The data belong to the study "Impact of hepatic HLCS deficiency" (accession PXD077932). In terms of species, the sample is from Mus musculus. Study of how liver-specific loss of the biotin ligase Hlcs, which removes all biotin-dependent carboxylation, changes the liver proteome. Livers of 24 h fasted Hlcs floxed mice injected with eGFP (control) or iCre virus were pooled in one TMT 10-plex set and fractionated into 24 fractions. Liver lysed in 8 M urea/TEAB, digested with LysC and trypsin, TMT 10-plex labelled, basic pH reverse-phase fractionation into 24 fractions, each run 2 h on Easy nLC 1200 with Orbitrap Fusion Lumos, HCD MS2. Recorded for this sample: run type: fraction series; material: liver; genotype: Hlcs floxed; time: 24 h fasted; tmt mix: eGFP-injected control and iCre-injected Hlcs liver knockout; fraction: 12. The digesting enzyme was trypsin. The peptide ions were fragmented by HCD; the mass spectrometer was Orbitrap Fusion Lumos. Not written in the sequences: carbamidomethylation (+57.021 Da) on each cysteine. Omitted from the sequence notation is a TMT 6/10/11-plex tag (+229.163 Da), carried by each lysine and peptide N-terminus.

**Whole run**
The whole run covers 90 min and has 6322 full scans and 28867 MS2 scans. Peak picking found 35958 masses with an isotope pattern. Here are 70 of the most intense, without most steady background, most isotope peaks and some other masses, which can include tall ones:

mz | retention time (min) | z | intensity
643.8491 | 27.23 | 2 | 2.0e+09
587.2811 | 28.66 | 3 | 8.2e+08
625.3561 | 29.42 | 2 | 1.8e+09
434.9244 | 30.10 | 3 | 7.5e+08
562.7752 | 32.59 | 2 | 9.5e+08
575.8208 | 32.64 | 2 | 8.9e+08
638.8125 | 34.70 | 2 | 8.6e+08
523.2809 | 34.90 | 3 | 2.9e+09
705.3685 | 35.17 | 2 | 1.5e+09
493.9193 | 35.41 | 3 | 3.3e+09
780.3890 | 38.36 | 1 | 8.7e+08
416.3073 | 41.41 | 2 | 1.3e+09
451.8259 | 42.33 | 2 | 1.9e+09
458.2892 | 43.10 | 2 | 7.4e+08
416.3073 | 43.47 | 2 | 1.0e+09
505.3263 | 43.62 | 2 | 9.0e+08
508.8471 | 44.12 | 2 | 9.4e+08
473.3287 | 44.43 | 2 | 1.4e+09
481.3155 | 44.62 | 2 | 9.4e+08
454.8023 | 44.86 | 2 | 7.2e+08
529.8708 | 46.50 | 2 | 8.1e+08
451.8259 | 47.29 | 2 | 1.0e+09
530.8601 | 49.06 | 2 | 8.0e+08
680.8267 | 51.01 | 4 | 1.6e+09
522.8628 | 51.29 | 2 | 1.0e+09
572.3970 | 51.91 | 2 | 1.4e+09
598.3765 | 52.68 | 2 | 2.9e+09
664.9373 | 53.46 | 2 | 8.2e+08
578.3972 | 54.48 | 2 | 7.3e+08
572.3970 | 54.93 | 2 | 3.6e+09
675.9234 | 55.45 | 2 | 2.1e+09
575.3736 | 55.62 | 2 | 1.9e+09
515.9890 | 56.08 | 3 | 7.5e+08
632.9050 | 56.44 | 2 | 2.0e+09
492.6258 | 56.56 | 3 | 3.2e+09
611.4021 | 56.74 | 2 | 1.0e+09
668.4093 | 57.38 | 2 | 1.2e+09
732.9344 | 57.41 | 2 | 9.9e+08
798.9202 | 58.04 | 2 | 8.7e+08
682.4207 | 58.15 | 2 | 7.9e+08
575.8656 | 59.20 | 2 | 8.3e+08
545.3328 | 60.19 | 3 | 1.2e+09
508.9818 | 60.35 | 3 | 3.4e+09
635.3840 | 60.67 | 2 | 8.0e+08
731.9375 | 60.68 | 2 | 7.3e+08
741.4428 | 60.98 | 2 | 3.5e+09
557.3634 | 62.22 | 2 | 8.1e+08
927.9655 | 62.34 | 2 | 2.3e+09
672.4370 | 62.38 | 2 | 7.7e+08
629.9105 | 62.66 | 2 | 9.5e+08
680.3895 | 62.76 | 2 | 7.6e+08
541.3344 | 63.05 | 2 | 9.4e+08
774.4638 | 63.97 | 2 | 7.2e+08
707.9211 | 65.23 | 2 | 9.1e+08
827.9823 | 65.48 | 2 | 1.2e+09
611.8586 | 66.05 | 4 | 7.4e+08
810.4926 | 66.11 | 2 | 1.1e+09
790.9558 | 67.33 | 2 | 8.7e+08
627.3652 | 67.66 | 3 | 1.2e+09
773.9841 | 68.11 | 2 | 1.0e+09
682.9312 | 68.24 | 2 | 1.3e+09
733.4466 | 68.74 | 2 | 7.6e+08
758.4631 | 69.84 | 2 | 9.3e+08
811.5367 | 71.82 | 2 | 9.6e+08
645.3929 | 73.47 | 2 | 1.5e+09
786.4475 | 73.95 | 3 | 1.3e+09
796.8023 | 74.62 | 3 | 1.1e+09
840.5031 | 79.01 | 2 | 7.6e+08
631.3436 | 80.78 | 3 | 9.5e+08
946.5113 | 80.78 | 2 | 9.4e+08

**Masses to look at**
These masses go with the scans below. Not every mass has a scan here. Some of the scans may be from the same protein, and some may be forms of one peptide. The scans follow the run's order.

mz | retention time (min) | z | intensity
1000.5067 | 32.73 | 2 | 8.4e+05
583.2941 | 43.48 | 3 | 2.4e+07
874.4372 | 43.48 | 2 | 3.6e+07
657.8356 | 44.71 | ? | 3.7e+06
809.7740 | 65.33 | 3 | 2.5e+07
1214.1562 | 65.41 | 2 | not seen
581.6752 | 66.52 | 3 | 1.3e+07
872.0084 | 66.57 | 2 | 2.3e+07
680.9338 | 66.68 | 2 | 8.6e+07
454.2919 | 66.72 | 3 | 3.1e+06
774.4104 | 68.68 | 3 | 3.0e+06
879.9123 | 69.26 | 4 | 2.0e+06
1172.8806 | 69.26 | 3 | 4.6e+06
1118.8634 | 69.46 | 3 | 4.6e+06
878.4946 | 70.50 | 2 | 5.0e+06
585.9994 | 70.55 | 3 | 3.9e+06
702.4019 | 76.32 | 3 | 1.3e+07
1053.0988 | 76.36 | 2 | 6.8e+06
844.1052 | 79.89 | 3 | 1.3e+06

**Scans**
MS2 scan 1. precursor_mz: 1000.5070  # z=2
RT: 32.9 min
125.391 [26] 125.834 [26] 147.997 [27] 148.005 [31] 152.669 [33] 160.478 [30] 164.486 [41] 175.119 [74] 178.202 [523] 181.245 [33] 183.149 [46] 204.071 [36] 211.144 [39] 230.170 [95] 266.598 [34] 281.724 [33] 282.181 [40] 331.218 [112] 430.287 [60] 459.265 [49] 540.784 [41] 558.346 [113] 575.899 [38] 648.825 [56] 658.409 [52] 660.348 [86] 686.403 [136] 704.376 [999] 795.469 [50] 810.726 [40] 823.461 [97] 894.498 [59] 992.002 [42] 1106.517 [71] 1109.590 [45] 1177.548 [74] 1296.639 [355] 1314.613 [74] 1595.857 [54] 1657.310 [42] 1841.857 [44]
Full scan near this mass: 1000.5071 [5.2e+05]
Ions assigned: y1 175.12 | y6 704.38 | y10 1106.52 | y11 1177.55 | y12 1314.61 | b1 331.22 | b2 430.29 | b3 558.35 | b4 686.40 | b5 823.46 | b6 894.50 | b8++ 540.78 | b10 1296.64 | b10++ 648.83 | a4 658.41 | a5 795.47 | prec-NH3++ 992.00 | tag ion 230.17
Shortlist:
1. TVQQHAGETDPVTTMR (0.99)
Source protein: Hydroxyacylglutathione hydrolase, mitochondrial (Hagh, Q99KB8)

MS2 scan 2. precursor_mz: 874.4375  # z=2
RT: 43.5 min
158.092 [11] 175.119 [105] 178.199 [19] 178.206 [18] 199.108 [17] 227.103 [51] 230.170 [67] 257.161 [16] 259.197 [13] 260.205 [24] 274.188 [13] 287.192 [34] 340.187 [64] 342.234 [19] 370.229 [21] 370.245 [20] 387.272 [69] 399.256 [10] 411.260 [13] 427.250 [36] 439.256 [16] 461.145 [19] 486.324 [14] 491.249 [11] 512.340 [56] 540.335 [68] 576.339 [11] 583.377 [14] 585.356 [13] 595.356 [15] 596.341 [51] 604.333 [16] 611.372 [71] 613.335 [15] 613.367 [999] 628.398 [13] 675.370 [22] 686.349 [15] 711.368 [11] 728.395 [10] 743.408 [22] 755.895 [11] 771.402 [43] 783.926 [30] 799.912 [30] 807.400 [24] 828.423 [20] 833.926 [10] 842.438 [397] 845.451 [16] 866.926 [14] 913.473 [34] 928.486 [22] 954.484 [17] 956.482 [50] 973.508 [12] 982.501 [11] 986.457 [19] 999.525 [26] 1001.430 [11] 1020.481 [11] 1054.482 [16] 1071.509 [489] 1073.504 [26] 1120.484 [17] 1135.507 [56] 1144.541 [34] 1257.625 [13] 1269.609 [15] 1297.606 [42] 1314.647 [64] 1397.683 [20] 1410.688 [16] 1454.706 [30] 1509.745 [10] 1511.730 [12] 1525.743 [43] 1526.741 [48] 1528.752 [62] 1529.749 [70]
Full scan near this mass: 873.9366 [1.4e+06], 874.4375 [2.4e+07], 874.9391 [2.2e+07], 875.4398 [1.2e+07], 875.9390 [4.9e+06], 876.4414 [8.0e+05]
Ions assigned: y1 175.12 | y2 274.19 | y3 387.27 | y5 613.37 | y6 728.40 | y8 913.47 | y9 1073.50 | y10 1144.54 | y11 1257.63 | y12 1314.65 | b1 287.19 | b3 491.25 | b4 604.33 | b5 675.37 | b8 1020.48 | b9 1135.51 | y1-NH3 158.09 | y2-NH3 257.16 | y3-NH3 370.25 | y5-H2O 595.36 | y5-NH3 596.34 | y6-NH3 711.37 | y13-CH4SO 1397.68 | b2-CH4SO 370.23 | b3-CH4SO 427.25 | b4-CH4SO 540.34 | b5-CH4SO 611.37 | b6-CH4SO 771.40 | b7-CH4SO 828.42 | b8-CH4SO 956.48 | b9-CH4SO 1071.51 | b11-CH4SO 1297.61 | b12-CH4SO 1410.69 | a1 259.20 | a4 576.34 | prec-CH4SO++ 842.44 | internal PE-CO 199.11 | internal PE 227.10 | internal PEL 340.19 | internal PELV 439.26 | internal CGQD 461.15 | tag ion 230.17
Shortlist:
1. GM[Oxidation]GLACGQDPELVR (0.99)
Source protein: Dihydropyrimidine dehydrogenase [NADP(+)] (Dpyd, Q8CHR6)

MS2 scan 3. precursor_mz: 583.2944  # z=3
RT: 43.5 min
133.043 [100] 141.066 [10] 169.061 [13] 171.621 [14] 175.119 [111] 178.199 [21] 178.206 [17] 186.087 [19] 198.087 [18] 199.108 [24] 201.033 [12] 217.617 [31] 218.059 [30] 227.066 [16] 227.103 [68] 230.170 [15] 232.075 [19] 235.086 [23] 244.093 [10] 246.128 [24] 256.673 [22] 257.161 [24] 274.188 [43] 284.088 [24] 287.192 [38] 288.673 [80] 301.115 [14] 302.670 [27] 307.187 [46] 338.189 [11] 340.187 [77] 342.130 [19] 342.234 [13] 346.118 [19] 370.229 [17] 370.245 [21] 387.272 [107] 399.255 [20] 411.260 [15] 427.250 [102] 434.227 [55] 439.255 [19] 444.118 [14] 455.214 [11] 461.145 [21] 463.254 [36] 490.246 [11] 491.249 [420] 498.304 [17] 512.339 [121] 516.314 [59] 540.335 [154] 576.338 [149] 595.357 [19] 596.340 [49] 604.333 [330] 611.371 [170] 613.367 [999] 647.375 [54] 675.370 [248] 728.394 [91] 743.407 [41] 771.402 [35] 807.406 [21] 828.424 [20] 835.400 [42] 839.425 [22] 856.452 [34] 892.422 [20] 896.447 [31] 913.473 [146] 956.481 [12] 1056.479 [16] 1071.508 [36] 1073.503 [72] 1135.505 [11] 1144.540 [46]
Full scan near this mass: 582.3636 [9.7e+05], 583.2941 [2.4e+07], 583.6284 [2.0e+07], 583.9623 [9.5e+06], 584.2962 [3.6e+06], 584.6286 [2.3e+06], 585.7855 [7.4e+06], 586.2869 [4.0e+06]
Same neutral mass as scan 2, at another charge and at about the same time. Shared peaks include scan 2's y1, y2, y3, y5, y6, y8, y9 and y10.
Ions assigned: y1 175.12 | y2 274.19 | y3 387.27 | y4 516.31 | y5 613.37 | y5++ 307.19 | y6 728.39 | y7 856.45 | y8 913.47 | y9 1073.50 | y10 1144.54 | b1 287.19 | b2 434.23 | b3 491.25 | b4 604.33 | b5 675.37 | b6 835.40 | b7 892.42 | b9 1135.51 | y2-NH3 257.16 | y3-NH3 370.25 | y4-H2O 498.30 | y5-H2O 595.36 | y5-NH3 596.34 | y7-NH3 839.43 | y8-NH3 896.45 | y9-NH3 1056.48 | b2-CH4SO 370.23 | b3-CH4SO 427.25 | b4-CH4SO 540.34 | b5-CH4SO 611.37 | b6-CH4SO 771.40 | b7-CH4SO 828.42 | b8-CH4SO 956.48 | b9-CH4SO 1071.51 | a3 463.25 | a4 576.34 | a5 647.38 | a6 807.41 | internal GQ 186.09 | internal PE-CO 199.11 | internal CG 218.06 | internal PE 227.10 | internal AC 232.08 | internal QD 244.09 | internal GQD 301.12 | internal PEL 340.19 | internal DPE 342.13 | internal CGQ 346.12 | internal PELV 439.26 | internal DPEL 455.21 | internal CGQD 461.15 | imm(C(cam)) 133.04 | tag ion 230.17
Shortlist:
1. GM[Oxidation]GLACGQDPELVR (0.99)
Source protein: Dihydropyrimidine dehydrogenase [NADP(+)] (Dpyd, Q8CHR6)

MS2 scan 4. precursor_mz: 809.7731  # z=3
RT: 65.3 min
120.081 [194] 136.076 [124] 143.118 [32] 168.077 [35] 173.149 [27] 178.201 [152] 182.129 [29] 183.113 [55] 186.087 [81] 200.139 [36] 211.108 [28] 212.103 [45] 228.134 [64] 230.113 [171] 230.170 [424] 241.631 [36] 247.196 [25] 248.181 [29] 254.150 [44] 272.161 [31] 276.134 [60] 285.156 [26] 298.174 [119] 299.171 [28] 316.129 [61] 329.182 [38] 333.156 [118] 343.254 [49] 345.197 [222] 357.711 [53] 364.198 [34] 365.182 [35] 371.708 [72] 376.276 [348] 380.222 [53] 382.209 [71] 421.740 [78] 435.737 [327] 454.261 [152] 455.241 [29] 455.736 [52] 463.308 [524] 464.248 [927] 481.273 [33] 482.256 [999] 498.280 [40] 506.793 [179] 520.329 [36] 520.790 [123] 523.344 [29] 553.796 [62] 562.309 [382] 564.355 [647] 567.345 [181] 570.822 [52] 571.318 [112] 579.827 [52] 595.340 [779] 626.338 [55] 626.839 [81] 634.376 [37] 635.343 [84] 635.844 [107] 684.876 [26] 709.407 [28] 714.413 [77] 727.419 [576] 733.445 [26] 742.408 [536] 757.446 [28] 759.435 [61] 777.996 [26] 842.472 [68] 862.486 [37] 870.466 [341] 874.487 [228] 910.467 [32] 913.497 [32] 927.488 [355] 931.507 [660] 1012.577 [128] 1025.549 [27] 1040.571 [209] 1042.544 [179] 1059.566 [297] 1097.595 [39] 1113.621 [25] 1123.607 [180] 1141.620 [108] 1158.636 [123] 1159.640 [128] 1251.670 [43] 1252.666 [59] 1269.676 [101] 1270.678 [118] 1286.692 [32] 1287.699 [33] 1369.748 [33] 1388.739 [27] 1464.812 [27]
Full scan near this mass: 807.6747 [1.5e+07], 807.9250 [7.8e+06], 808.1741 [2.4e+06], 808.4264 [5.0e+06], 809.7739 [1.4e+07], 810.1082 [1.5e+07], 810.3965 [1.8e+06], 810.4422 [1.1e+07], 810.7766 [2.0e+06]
Ions assigned: y1 376.28 | y2 463.31 | y3 564.36 | y4 727.42 | y5 874.49 | y6 931.51 | y7 1059.57 | y8 1158.64 | y8++ 579.83 | y9 1286.69 | b1 345.20 | b2 482.26 | b2++ 241.63 | b3 595.34 | b3++ 298.17 | b4 742.41 | b4++ 371.71 | b5 870.47 | b5++ 435.74 | b6 927.49 | b6++ 464.25 | b7 1040.57 | b7++ 520.79 | b8 1141.62 | b8++ 571.32 | b9 1269.68 | b9++ 635.34 | b10++ 684.88 | y4-H2O 709.41 | y6-H2O 913.50 | y7-NH3 1042.54 | y8-H2O++ 570.82 | b6-NH3 910.47 | b6-H2O++ 455.24 | b6-NH3++ 455.74 | b8-H2O 1123.61 | b8-H2O++ 562.31 | b9-H2O 1251.67 | b9-H2O++ 626.34 | a2 454.26 | a3 567.35 | a4 714.41 | a5 842.47 | a7 1012.58 | a8 1113.62 | internal QG 186.09 | internal QV-CO 200.14 | internal TQ-H2O 212.10 | internal QV 228.13 | internal TQ 230.11 | internal GLT-H2O 254.15 | internal GLT 272.16 | internal FQ 276.13 | internal VQG 285.16 | internal QGL 299.17 | internal TQV 329.18 | internal FQG 333.16 | imm(F) 120.08 | imm(Y) 136.08 | tag ion 230.17 | b9-H2O++ isotope 626.84 | b9++ isotope 635.84 | y8 isotope 1159.64 | b9-H2O isotope 1252.67 | b9 isotope 1270.68 | y9 isotope 1287.70
Shortlist:
1. DHIFQGLTQVQGFYTSK (0.99)
Source protein: Dihydropyrimidine dehydrogenase [NADP(+)] (Dpyd, Q8CHR6)

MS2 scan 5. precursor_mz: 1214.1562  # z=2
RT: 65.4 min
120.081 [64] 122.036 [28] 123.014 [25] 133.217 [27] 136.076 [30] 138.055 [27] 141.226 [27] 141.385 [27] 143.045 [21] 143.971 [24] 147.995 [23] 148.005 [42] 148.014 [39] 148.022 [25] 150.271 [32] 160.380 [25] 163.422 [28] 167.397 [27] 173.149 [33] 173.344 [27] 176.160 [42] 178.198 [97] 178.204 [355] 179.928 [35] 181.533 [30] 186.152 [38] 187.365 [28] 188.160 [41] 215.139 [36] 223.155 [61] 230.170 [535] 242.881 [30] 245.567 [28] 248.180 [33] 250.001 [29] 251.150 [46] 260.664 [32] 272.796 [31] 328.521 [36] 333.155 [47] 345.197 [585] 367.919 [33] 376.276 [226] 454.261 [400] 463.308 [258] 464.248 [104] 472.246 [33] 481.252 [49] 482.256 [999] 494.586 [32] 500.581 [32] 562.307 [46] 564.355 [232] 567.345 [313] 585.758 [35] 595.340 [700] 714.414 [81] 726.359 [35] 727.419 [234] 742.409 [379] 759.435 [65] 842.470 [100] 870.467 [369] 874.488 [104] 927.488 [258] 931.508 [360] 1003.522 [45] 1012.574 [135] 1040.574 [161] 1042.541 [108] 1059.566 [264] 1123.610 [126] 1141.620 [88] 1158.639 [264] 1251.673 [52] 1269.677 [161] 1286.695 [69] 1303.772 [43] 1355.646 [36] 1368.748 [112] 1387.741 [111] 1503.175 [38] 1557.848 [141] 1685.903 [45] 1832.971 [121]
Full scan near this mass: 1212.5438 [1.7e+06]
The same neutral mass as scan 4, in a different charge state and at about the same time. The peaks in common include scan 4's y2, y3, y4, y5, y6, y7, y8 and y9.
Ions assigned: y1 376.28 | y2 463.31 | y3 564.36 | y4 727.42 | y5 874.49 | y6 931.51 | y7 1059.57 | y8 1158.64 | y9 1286.70 | y10 1387.74 | y12 1557.85 | y13 1685.90 | y14 1832.97 | b1 345.20 | b2 482.26 | b3 595.34 | b4 742.41 | b5 870.47 | b6 927.49 | b7 1040.57 | b8 1141.62 | b9 1269.68 | b10 1368.75 | y7-NH3 1042.54 | b2-H2O 464.25 | b8-H2O 1123.61 | b8-H2O++ 562.31 | b9-H2O 1251.67 | a2 454.26 | a3 567.35 | a4 714.41 | a5 842.47 | a7 1012.57 | internal LT 215.14 | internal HI-CO 223.16 | internal HI 251.15 | internal FQG 333.16 | imm(F) 120.08 | imm(Y) 136.08 | tag ion 230.17
Shortlist:
1. DHIFQGLTQVQGFYTSK (0.99)
Source protein: Dihydropyrimidine dehydrogenase [NADP(+)] (Dpyd, Q8CHR6)

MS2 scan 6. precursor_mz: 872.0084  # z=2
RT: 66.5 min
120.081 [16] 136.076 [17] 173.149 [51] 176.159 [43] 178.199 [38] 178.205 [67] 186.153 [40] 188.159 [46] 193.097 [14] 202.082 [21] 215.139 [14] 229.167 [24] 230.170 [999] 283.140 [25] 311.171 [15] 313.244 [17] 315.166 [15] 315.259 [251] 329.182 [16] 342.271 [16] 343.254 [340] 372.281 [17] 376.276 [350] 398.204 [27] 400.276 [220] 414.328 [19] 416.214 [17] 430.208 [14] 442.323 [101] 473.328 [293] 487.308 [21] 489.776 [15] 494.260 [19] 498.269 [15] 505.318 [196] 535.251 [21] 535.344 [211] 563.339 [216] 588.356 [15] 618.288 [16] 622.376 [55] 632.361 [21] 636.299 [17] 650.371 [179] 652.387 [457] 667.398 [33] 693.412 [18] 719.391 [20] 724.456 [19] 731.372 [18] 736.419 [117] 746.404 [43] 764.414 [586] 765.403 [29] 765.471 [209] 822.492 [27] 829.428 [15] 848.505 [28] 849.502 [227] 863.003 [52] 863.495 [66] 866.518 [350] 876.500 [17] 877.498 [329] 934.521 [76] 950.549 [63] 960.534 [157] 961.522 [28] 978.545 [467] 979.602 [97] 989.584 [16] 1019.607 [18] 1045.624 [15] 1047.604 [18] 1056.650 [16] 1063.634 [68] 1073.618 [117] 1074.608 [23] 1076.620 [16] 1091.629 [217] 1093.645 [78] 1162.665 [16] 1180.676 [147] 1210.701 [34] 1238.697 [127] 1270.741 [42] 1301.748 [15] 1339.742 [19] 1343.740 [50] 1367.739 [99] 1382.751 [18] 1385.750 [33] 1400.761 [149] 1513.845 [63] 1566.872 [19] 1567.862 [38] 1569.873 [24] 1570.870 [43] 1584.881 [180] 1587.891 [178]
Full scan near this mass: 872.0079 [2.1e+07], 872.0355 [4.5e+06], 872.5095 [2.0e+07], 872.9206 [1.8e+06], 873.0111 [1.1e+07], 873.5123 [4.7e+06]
Ions assigned: y1 376.28 | y2 505.32 | y3 652.39 | y4 765.47 | y5 866.52 | y6 979.60 | y7 1093.65 | y8 1180.68 | y9 1343.74 | y10 1400.76 | b1 343.25 | b2 400.28 | b3 563.34 | b4 650.37 | b5 764.41 | b6 877.50 | b7 978.55 | b8 1091.63 | b9 1238.70 | b10 1367.74 | y2-H2O 487.31 | y5-H2O 848.51 | y7-NH3 1076.62 | y8-H2O 1162.67 | y10-H2O 1382.75 | b4-H2O 632.36 | b5-H2O 746.40 | b7-H2O 960.53 | b7-NH3 961.52 | b8-H2O 1073.62 | b8-NH3 1074.61 | a1 315.26 | a2 372.28 | a3 535.34 | a4 622.38 | a5 736.42 | a6 849.50 | a7 950.55 | a8 1063.63 | a9 1210.70 | a10 1339.74 | prec-H2O++ 863.00 | prec-NH3++ 863.50 | internal SN 202.08 | internal IT 215.14 | internal NIT-H2O 311.17 | internal SNI 315.17 | internal NIT 329.18 | internal SNIT 416.21 | imm(F) 120.08 | imm(Y) 136.08 | tag ion 230.17
Shortlist:
1. LGYSNITIFEK (0.99)
Source protein: Dihydropyrimidine dehydrogenase [NADP(+)] (Dpyd, Q8CHR6)

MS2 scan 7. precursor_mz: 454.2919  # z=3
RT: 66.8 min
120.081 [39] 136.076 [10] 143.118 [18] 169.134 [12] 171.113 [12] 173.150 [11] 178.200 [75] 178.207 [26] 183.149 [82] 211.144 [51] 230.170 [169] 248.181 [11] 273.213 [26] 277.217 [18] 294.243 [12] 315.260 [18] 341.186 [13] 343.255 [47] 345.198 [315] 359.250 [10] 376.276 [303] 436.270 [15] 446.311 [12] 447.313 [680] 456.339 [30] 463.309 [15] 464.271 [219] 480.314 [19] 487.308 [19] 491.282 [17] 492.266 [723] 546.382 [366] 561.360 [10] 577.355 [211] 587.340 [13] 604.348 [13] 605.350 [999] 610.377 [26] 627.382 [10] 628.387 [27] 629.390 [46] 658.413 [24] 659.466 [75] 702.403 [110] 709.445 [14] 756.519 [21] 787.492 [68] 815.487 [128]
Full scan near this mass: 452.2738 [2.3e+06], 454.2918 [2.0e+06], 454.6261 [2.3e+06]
Ions assigned: y1 376.28 | y2 447.31 | y3 546.38 | y4 659.47 | y5 756.52 | b1 345.20 | b2 492.27 | b3 605.35 | b4 702.40 | b5 815.49 | y1-NH3 359.25 | b3-H2O 587.34 | a2 464.27 | a3 577.36 | a5 787.49 | internal VA-CO 143.12 | internal VA 171.11 | internal LP-CO 183.15 | internal LP 211.14 | imm(F) 120.08 | tag ion 230.17
Shortlist:
1. DFLPLVAK (0.99)
Source protein: Dihydropyrimidine dehydrogenase [NADP(+)] (Dpyd, Q8CHR6)

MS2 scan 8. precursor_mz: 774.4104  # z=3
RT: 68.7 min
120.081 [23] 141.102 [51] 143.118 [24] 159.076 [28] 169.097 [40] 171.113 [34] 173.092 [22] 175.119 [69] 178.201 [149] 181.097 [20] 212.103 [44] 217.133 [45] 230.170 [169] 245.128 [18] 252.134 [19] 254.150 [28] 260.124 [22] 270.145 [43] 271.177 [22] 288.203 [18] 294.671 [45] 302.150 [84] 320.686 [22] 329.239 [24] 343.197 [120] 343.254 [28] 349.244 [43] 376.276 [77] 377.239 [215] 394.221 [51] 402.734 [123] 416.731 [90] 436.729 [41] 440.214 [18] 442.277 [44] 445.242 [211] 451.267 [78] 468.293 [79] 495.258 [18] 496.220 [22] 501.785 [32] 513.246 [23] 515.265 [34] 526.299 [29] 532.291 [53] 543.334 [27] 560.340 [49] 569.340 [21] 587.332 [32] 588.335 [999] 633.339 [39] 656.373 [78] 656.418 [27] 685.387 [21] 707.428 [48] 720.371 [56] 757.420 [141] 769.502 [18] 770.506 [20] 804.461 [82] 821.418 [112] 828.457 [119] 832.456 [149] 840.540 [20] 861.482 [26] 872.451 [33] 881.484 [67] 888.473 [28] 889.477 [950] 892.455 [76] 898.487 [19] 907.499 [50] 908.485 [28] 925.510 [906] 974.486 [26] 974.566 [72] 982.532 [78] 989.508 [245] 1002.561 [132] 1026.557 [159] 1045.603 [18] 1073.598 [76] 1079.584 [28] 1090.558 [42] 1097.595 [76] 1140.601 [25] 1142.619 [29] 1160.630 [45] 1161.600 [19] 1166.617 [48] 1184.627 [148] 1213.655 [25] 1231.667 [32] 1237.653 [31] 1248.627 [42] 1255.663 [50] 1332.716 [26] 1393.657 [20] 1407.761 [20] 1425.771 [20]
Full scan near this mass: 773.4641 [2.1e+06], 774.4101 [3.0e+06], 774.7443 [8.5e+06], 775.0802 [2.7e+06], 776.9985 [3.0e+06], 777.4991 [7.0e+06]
Ions assigned: y1 175.12 | y2 288.20 | y4 532.29 | y5 633.34 | y6 720.37 | y7 821.42 | y8 892.46 | y9 989.51 | y9++ 495.26 | y10 1090.56 | y11 1161.60 | y12 1248.63 | b1 377.24 | b3 588.34 | b4 685.39 | b5 832.46 | b6 889.48 | b7 1002.56 | b8 1073.60 | b9 1160.63 | b10 1231.67 | b11 1332.72 | y2-NH3 271.18 | y4-CH4SO 468.29 | y4-NH3 515.27 | y5-CH4SO 569.34 | y6-CH4SO 656.37 | y7-CH4SO 757.42 | y8-CH4SO 828.46 | y9-CH4SO 925.51 | y10-CH4SO 1026.56 | y11-CH4SO 1097.60 | y12-CH4SO 1184.63 | y13-CH4SO 1255.66 | y15-CH4SO 1425.77 | b6-NH3 872.45 | b9-H2O 1142.62 | b10-H2O 1213.66 | a1 349.24 | a3 560.34 | a5 804.46 | a6 861.48 | a7 974.57 | a8 1045.60 | internal PA-CO 141.10 | internal GL-CO 143.12 | internal AS 159.08 | internal PA 169.10 | internal GL 171.11 | internal AT 173.09 | internal PN 212.10 | internal PF-CO 217.13 | internal PF 245.13 | internal ATP-H2O 252.13 | internal SAT 260.12 | internal ATP 270.15 | internal PFG 302.15 | internal LASA 343.20 | internal PNPFG 513.25 | imm(F) 120.08 | tag ion 230.17
Shortlist:
1. FPNPFGLASATPATSTPM[Oxidation]IR (0.99)
Source protein: Dihydropyrimidine dehydrogenase [NADP(+)] (Dpyd, Q8CHR6)
Probable second peptide in the scan: VVDLLAPYAK (2+, m/z 773.98): y1 376.28 | b3 543.33 | b4 656.42 | y4 707.43 | b5 769.50 | b6 840.54

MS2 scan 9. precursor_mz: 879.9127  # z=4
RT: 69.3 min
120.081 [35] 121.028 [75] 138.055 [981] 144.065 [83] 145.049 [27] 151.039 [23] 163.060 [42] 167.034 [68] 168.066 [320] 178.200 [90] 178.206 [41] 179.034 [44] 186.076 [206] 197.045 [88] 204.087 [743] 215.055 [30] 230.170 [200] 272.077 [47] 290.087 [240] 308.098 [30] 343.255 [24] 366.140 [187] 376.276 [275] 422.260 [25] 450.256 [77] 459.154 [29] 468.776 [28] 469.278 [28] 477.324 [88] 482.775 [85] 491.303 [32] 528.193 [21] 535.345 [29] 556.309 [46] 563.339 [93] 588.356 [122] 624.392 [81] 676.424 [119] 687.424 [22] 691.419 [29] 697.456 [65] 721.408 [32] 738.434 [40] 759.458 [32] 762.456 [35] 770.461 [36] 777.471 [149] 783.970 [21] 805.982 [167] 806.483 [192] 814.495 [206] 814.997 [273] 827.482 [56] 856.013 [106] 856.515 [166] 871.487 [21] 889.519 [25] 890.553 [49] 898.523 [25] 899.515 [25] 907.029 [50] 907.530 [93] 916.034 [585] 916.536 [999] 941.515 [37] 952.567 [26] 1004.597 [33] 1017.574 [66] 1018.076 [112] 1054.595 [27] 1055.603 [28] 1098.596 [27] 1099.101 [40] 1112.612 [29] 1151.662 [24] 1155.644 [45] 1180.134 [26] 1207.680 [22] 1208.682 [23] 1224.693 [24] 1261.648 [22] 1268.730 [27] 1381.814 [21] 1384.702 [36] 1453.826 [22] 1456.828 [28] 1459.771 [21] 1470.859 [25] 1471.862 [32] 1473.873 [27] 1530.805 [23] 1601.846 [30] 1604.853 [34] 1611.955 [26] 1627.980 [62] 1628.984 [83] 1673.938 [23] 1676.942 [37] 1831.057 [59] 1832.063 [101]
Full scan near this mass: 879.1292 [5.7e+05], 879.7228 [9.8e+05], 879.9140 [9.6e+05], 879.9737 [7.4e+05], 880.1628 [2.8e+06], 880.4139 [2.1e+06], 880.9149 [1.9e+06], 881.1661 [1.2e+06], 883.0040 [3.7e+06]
Ions assigned: y1 376.28 | y2 477.32 | y3 624.39 | y4 738.43 | y6 952.57 | b2 450.26 | b3 563.34 | b4 676.42 | b5 777.47 | b6 890.55 | b7 1004.60 | b8 1151.66 | y4-NH3 721.41 | b5-H2O 759.46 | a2 422.26 | a3 535.35 | HexNAc fragment oxonium 138.06 | HexNAc fragment oxonium 144.07 | HexNAc-2H2O oxonium 168.07 | HexNAc-H2O oxonium 186.08 | HexNAc oxonium 204.09 | NeuGc-H2O oxonium 290.09 | NeuGc oxonium 308.10 | HexHexNAc oxonium 366.14 | Hex2HexNAc oxonium 528.19 | Y0++ 814.50 | Y1++ 916.03 | Y2++ 1017.57 | Y3++ 1098.60 | Y0 1627.98 | Y1 1831.06 | imm(F) 120.08 | tag ion 230.17 | Y0++ isotope 815.00 | Y1++ isotope 916.54 | Y2++ isotope 1018.08 | Y3++ isotope 1099.10 | Y0 isotope 1628.98 | Y1 isotope 1832.06
Shortlist:
1. GYLLTLN[Glycan:HexNAc3Hex6NeuGc1]FTK (0.90)
Source protein: Lysosome-associated membrane glycoprotein 1 (Lamp1, P11438)

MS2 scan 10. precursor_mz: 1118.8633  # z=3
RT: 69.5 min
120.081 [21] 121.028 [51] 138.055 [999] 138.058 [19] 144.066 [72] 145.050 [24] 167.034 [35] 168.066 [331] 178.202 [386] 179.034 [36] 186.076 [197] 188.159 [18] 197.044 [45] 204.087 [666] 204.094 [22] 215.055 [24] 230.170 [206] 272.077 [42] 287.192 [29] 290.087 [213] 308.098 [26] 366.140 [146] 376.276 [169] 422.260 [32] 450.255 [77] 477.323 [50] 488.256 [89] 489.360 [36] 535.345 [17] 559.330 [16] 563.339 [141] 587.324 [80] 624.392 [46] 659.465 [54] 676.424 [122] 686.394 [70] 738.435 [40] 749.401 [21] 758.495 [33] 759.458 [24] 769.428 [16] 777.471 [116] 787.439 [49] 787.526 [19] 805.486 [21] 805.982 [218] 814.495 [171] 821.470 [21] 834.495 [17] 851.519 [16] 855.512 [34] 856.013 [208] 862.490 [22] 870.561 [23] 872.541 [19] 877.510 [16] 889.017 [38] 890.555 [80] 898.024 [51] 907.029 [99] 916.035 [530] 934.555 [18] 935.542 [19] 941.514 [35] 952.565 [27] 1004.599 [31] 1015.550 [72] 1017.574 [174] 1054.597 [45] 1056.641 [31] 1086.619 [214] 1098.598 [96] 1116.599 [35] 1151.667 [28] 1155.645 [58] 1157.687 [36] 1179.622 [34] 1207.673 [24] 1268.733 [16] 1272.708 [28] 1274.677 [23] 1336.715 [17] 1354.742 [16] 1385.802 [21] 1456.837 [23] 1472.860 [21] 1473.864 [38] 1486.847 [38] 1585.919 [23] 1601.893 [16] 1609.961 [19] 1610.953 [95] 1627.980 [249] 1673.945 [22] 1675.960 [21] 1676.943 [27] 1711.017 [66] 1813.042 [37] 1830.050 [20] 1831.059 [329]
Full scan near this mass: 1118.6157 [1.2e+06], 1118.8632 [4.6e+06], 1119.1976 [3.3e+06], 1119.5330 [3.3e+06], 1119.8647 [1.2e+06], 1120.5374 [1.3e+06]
Ions assigned: y1 376.28 | y2 477.32 | y3 624.39 | y4 738.44 | y5 851.52 | y6 952.57 | b1 287.19 | b2 450.26 | b3 563.34 | b4 676.42 | b5 777.47 | b6 890.56 | b7 1004.60 | b8 1151.67 | y5-NH3 834.50 | y6-H2O 934.56 | y6-NH3 935.54 | b5-H2O 759.46 | b6-H2O 872.54 | a2 422.26 | a3 535.35 | HexNAc fragment oxonium 138.06 | HexNAc fragment oxonium 144.07 | HexNAc-2H2O oxonium 168.07 | HexNAc-H2O oxonium 186.08 | HexNAc oxonium 204.09 | NeuGc-H2O oxonium 290.09 | NeuGc oxonium 308.10 | HexHexNAc oxonium 366.14 | Y0++ 814.50 | Y1++ 916.04 | Y2++ 1017.57 | Y3++ 1098.60 | Y4++ 1179.62 | Y0 1627.98 | Y1 1831.06 | imm(F) 120.08 | tag ion 230.17
Shortlist:
1. GYLLTLN[Glycan:HexNAc3Hex5NeuGc1]FTK (0.90)
Source protein: Lysosome-associated membrane glycoprotein 1 (Lamp1, P11438)

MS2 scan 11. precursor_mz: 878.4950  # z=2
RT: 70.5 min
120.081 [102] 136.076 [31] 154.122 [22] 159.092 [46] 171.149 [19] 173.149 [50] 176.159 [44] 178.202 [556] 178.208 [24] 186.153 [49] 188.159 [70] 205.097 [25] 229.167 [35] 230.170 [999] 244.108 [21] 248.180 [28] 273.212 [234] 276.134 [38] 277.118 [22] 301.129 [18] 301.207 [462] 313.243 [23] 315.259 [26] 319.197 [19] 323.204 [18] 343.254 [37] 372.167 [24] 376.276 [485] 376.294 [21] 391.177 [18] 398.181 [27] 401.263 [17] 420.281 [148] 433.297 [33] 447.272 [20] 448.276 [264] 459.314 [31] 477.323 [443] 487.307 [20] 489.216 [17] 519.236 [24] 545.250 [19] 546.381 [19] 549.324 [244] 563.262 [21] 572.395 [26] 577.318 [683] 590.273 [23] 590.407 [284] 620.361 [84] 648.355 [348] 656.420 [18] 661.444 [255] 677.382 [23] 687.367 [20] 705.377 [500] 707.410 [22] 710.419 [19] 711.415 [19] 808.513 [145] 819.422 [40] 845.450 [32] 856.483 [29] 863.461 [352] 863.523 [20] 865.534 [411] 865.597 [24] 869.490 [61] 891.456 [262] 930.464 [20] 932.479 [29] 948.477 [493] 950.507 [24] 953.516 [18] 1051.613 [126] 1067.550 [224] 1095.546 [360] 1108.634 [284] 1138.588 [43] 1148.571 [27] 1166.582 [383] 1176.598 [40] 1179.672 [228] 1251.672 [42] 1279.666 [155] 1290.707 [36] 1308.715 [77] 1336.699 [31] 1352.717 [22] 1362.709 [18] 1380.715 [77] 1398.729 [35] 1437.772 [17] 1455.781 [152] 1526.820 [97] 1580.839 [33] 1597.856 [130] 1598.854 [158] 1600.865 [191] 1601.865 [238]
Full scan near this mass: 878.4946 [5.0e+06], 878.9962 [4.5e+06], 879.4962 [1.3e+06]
Ions assigned: y1 376.28 | y2 477.32 | y3 590.41 | y4 661.44 | y5 808.51 | y6 865.53 | y7 1051.61 | y8 1108.63 | y9 1179.67 | y10 1308.72 | y11 1455.78 | b1 301.21 | b2 448.28 | b3 577.32 | b4 648.36 | b5 705.38 | b6 891.46 | b7 948.48 | b8 1095.55 | b9 1166.58 | b10 1279.67 | b11 1380.72 | y2-H2O 459.31 | y3-H2O 572.40 | y10-H2O 1290.71 | y11-H2O 1437.77 | b5-H2O 687.37 | b7-H2O 930.46 | b9-H2O 1148.57 | b11-H2O 1362.71 | a1 273.21 | a2 420.28 | a3 549.32 | a4 620.36 | a5 677.38 | a6 863.46 | a8 1067.55 | a9 1138.59 | a10 1251.67 | a11 1352.72 | prec-H2O++ 869.49 | internal GF 205.10 | internal GW 244.11 | internal GFA 276.13 | internal FE 277.12 | internal GWG 301.13 | internal AGWG 372.17 | internal WGF 391.18 | imm(F) 120.08 | imm(W) 159.09 | tag ion 230.17
Shortlist:
1. AFEAGWGFALTK (0.99)
Source protein: Dihydropyrimidine dehydrogenase [NADP(+)] (Dpyd, Q8CHR6)

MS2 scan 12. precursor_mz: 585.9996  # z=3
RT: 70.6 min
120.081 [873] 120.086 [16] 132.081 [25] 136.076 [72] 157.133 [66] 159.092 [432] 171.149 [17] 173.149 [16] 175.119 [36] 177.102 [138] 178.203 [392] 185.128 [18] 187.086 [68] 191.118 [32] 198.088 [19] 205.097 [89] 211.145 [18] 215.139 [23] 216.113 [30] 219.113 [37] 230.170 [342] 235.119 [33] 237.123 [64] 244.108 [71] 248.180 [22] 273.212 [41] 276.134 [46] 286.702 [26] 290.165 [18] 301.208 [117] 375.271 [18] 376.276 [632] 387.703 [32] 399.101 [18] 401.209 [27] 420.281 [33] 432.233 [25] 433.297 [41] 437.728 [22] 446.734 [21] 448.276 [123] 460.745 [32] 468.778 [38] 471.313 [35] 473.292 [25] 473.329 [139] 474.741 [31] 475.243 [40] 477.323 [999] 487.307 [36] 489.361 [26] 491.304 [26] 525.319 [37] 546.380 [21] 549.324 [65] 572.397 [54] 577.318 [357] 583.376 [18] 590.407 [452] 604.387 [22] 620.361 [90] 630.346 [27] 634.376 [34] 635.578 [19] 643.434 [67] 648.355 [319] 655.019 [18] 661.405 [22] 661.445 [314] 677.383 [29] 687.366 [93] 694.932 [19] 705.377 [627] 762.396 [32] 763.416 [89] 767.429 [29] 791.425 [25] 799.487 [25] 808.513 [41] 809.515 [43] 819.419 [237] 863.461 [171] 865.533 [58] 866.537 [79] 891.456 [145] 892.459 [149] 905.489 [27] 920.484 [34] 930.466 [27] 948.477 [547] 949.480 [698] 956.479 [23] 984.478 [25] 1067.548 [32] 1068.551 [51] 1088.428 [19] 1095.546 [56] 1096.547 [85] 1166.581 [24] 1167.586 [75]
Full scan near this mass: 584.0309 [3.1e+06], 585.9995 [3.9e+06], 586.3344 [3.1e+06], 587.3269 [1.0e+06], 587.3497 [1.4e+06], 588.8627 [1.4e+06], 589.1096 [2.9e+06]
The same neutral mass as scan 11, in a different charge state and at about the same time. Recurring here: scan 11's b8, b9, y1, y2, y3, y4, y5 and y6.
Ions assigned: y1 376.28 | y2 477.32 | y3 590.41 | y4 661.45 | y5 808.51 | y6 865.53 | b1 301.21 | b2 448.28 | b3 577.32 | b4 648.36 | b5 705.38 | b6 891.46 | b7 948.48 | b8 1095.55 | b9 1166.58 | y3-H2O 572.40 | y3-H2O++ 286.70 | y4-H2O 643.43 | b4-H2O 630.35 | b5-H2O 687.37 | b7-H2O 930.47 | a1 273.21 | a2 420.28 | a3 549.32 | a4 620.36 | a5 677.38 | a6 863.46 | a7 920.48 | a8 1067.55 | internal AL-CO 157.13 | internal GF-CO 177.10 | internal AL 185.13 | internal FA-CO 191.12 | internal GF 205.10 | internal LT 215.14 | internal GW-CO 216.11 | internal FA 219.11 | internal GW 244.11 | internal GFA 276.13 | imm(F) 120.08 | imm(W) 159.09 | tag ion 230.17 | y5 isotope 809.52 | b6 isotope 892.46
Shortlist:
1. AFEAGWGFALTK (0.99)
Source protein: Dihydropyrimidine dehydrogenase [NADP(+)] (Dpyd, Q8CHR6)

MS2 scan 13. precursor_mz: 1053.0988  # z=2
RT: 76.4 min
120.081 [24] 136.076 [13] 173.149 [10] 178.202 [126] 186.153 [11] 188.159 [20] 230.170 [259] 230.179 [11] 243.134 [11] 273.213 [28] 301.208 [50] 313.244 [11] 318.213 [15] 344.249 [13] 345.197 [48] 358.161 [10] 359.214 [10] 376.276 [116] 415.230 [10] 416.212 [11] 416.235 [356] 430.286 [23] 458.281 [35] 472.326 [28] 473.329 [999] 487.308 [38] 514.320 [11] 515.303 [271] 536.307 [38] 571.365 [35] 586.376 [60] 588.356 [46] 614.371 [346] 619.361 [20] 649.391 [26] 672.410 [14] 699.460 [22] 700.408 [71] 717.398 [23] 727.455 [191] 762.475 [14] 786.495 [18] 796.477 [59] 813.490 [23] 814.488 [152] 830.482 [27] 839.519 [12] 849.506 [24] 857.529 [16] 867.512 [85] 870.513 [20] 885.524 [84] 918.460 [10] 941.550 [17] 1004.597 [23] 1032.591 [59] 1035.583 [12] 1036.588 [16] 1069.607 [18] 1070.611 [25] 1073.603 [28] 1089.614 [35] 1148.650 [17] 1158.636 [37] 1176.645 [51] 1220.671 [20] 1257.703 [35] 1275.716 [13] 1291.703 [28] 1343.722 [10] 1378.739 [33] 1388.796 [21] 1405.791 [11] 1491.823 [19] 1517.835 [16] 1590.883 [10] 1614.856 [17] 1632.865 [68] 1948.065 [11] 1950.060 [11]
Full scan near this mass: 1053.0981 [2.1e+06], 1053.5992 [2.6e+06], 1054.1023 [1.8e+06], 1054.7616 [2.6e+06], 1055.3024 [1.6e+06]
Ions assigned: y1 376.28 | y2 473.33 | y3 588.36 | y4 717.40 | y5 830.48 | y8 1073.60 | y9 1220.67 | y10 1291.70 | y11 1378.74 | y12 1491.82 | y13 1590.88 | b1 301.21 | b2 416.24 | b3 515.30 | b4 614.37 | b5 727.46 | b6 814.49 | b7 885.52 | b8 1032.59 | b9 1089.61 | b10 1176.65 | b11 1275.72 | b12 1388.80 | b13 1517.84 | b14 1632.87 | b6-H2O 796.48 | b7-H2O 867.51 | b10-H2O 1158.64 | b11-H2O 1257.70 | b14-H2O 1614.86 | a1 273.21 | a3 487.31 | a4 586.38 | a5 699.46 | a6 786.50 | a7 857.53 | a8 1004.60 | a10 1148.65 | internal LE 243.13 | internal LED 358.16 | imm(F) 120.08 | tag ion 230.17
Shortlist:
1. ADVVISAFGSVLEDPK (0.99)
Source protein: Dihydropyrimidine dehydrogenase [NADP(+)] (Dpyd, Q8CHR6)

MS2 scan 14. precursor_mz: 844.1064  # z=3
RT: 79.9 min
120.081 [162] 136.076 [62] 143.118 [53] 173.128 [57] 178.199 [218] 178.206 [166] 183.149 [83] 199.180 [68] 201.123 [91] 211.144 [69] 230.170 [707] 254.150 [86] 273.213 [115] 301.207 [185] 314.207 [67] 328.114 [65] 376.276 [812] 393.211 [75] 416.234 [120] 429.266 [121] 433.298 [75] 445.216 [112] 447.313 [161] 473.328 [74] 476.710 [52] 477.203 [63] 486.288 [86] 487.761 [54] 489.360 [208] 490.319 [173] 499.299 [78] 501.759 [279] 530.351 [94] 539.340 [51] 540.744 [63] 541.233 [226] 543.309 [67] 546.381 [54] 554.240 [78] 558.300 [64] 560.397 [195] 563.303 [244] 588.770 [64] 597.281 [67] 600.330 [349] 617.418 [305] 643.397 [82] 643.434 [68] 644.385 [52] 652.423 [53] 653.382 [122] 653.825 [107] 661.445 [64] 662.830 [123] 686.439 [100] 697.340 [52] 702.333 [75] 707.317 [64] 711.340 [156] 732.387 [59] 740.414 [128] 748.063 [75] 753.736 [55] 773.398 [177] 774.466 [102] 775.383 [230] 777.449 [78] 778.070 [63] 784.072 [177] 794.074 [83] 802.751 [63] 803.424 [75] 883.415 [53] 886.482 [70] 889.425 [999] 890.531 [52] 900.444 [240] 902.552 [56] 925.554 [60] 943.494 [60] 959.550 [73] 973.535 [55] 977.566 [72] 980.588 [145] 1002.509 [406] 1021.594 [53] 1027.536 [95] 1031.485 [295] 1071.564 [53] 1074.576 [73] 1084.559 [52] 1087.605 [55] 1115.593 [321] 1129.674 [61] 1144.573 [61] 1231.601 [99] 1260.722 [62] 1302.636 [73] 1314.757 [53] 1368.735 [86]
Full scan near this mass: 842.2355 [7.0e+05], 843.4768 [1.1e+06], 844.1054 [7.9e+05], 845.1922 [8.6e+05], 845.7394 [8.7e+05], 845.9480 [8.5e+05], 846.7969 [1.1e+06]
Ions assigned: y1 376.28 | y2 490.32 | y3 653.38 | y4 740.41 | y5 900.44 | y6 1031.49 | y7 1144.57 | y8 1231.60 | y9 1302.64 | b1 301.21 | b2 416.23 | b3 563.30 | b5 775.38 | b6 889.43 | b7 1002.51 | b8 1115.59 | y5-NH3 883.42 | b11-H2O 1368.74 | a1 273.21 | a8 1087.61 | imm(F) 120.08 | imm(Y) 136.08 | tag ion 230.17
Shortlist:
1. ADFPDNILIASIMCSYNK (0.99)
Source protein: Dihydropyrimidine dehydrogenase [NADP(+)] (Dpyd, Q8CHR6)

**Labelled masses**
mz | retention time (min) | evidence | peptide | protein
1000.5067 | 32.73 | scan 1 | TVQQHAGETDPVTTMR | Hagh
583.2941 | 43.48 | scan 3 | GM[Oxidation]GLACGQDPELVR | Dpyd
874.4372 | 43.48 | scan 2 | GM[Oxidation]GLACGQDPELVR | Dpyd
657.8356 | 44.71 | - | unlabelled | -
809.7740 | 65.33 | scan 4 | DHIFQGLTQVQGFYTSK | Dpyd
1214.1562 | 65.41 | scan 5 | DHIFQGLTQVQGFYTSK | Dpyd
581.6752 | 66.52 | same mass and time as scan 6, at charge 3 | LGYSNITIFEK | Dpyd
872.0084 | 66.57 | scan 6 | LGYSNITIFEK | Dpyd
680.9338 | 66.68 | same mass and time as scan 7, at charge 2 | DFLPLVAK | Dpyd
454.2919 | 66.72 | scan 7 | DFLPLVAK | Dpyd
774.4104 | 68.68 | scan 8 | FPNPFGLASATPATSTPM[Oxidation]IR | Dpyd
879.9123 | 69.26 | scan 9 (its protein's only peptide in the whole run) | GYLLTLN[Glycan:HexNAc3Hex6NeuGc1]FTK | Lamp1 (rests on one peptide)
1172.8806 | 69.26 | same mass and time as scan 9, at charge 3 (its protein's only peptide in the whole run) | GYLLTLN[Glycan:HexNAc3Hex6NeuGc1]FTK | Lamp1 (rests on one peptide)
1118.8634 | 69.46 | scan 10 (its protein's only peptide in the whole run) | GYLLTLN[Glycan:HexNAc3Hex5NeuGc1]FTK | Lamp1 (rests on one peptide)
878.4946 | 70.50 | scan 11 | AFEAGWGFALTK | Dpyd
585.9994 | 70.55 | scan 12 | AFEAGWGFALTK | Dpyd
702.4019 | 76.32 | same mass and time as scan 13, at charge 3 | ADVVISAFGSVLEDPK | Dpyd
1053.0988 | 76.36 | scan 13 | ADVVISAFGSVLEDPK | Dpyd
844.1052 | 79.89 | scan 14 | ADFPDNILIASIMCSYNK | Dpyd

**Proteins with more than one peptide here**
- Scans 2, 3, 4, 5, 6, 7, 8, 11, 12, 13 and 14: 8 peptides of Dihydropyrimidine dehydrogenase [NADP(+)] (Dpyd, Q8CHR6). These scans cover residues 209-219, 291-315, 431-446, 542-561, 563-574, 630-647 and 679-692 of its 1025 residues.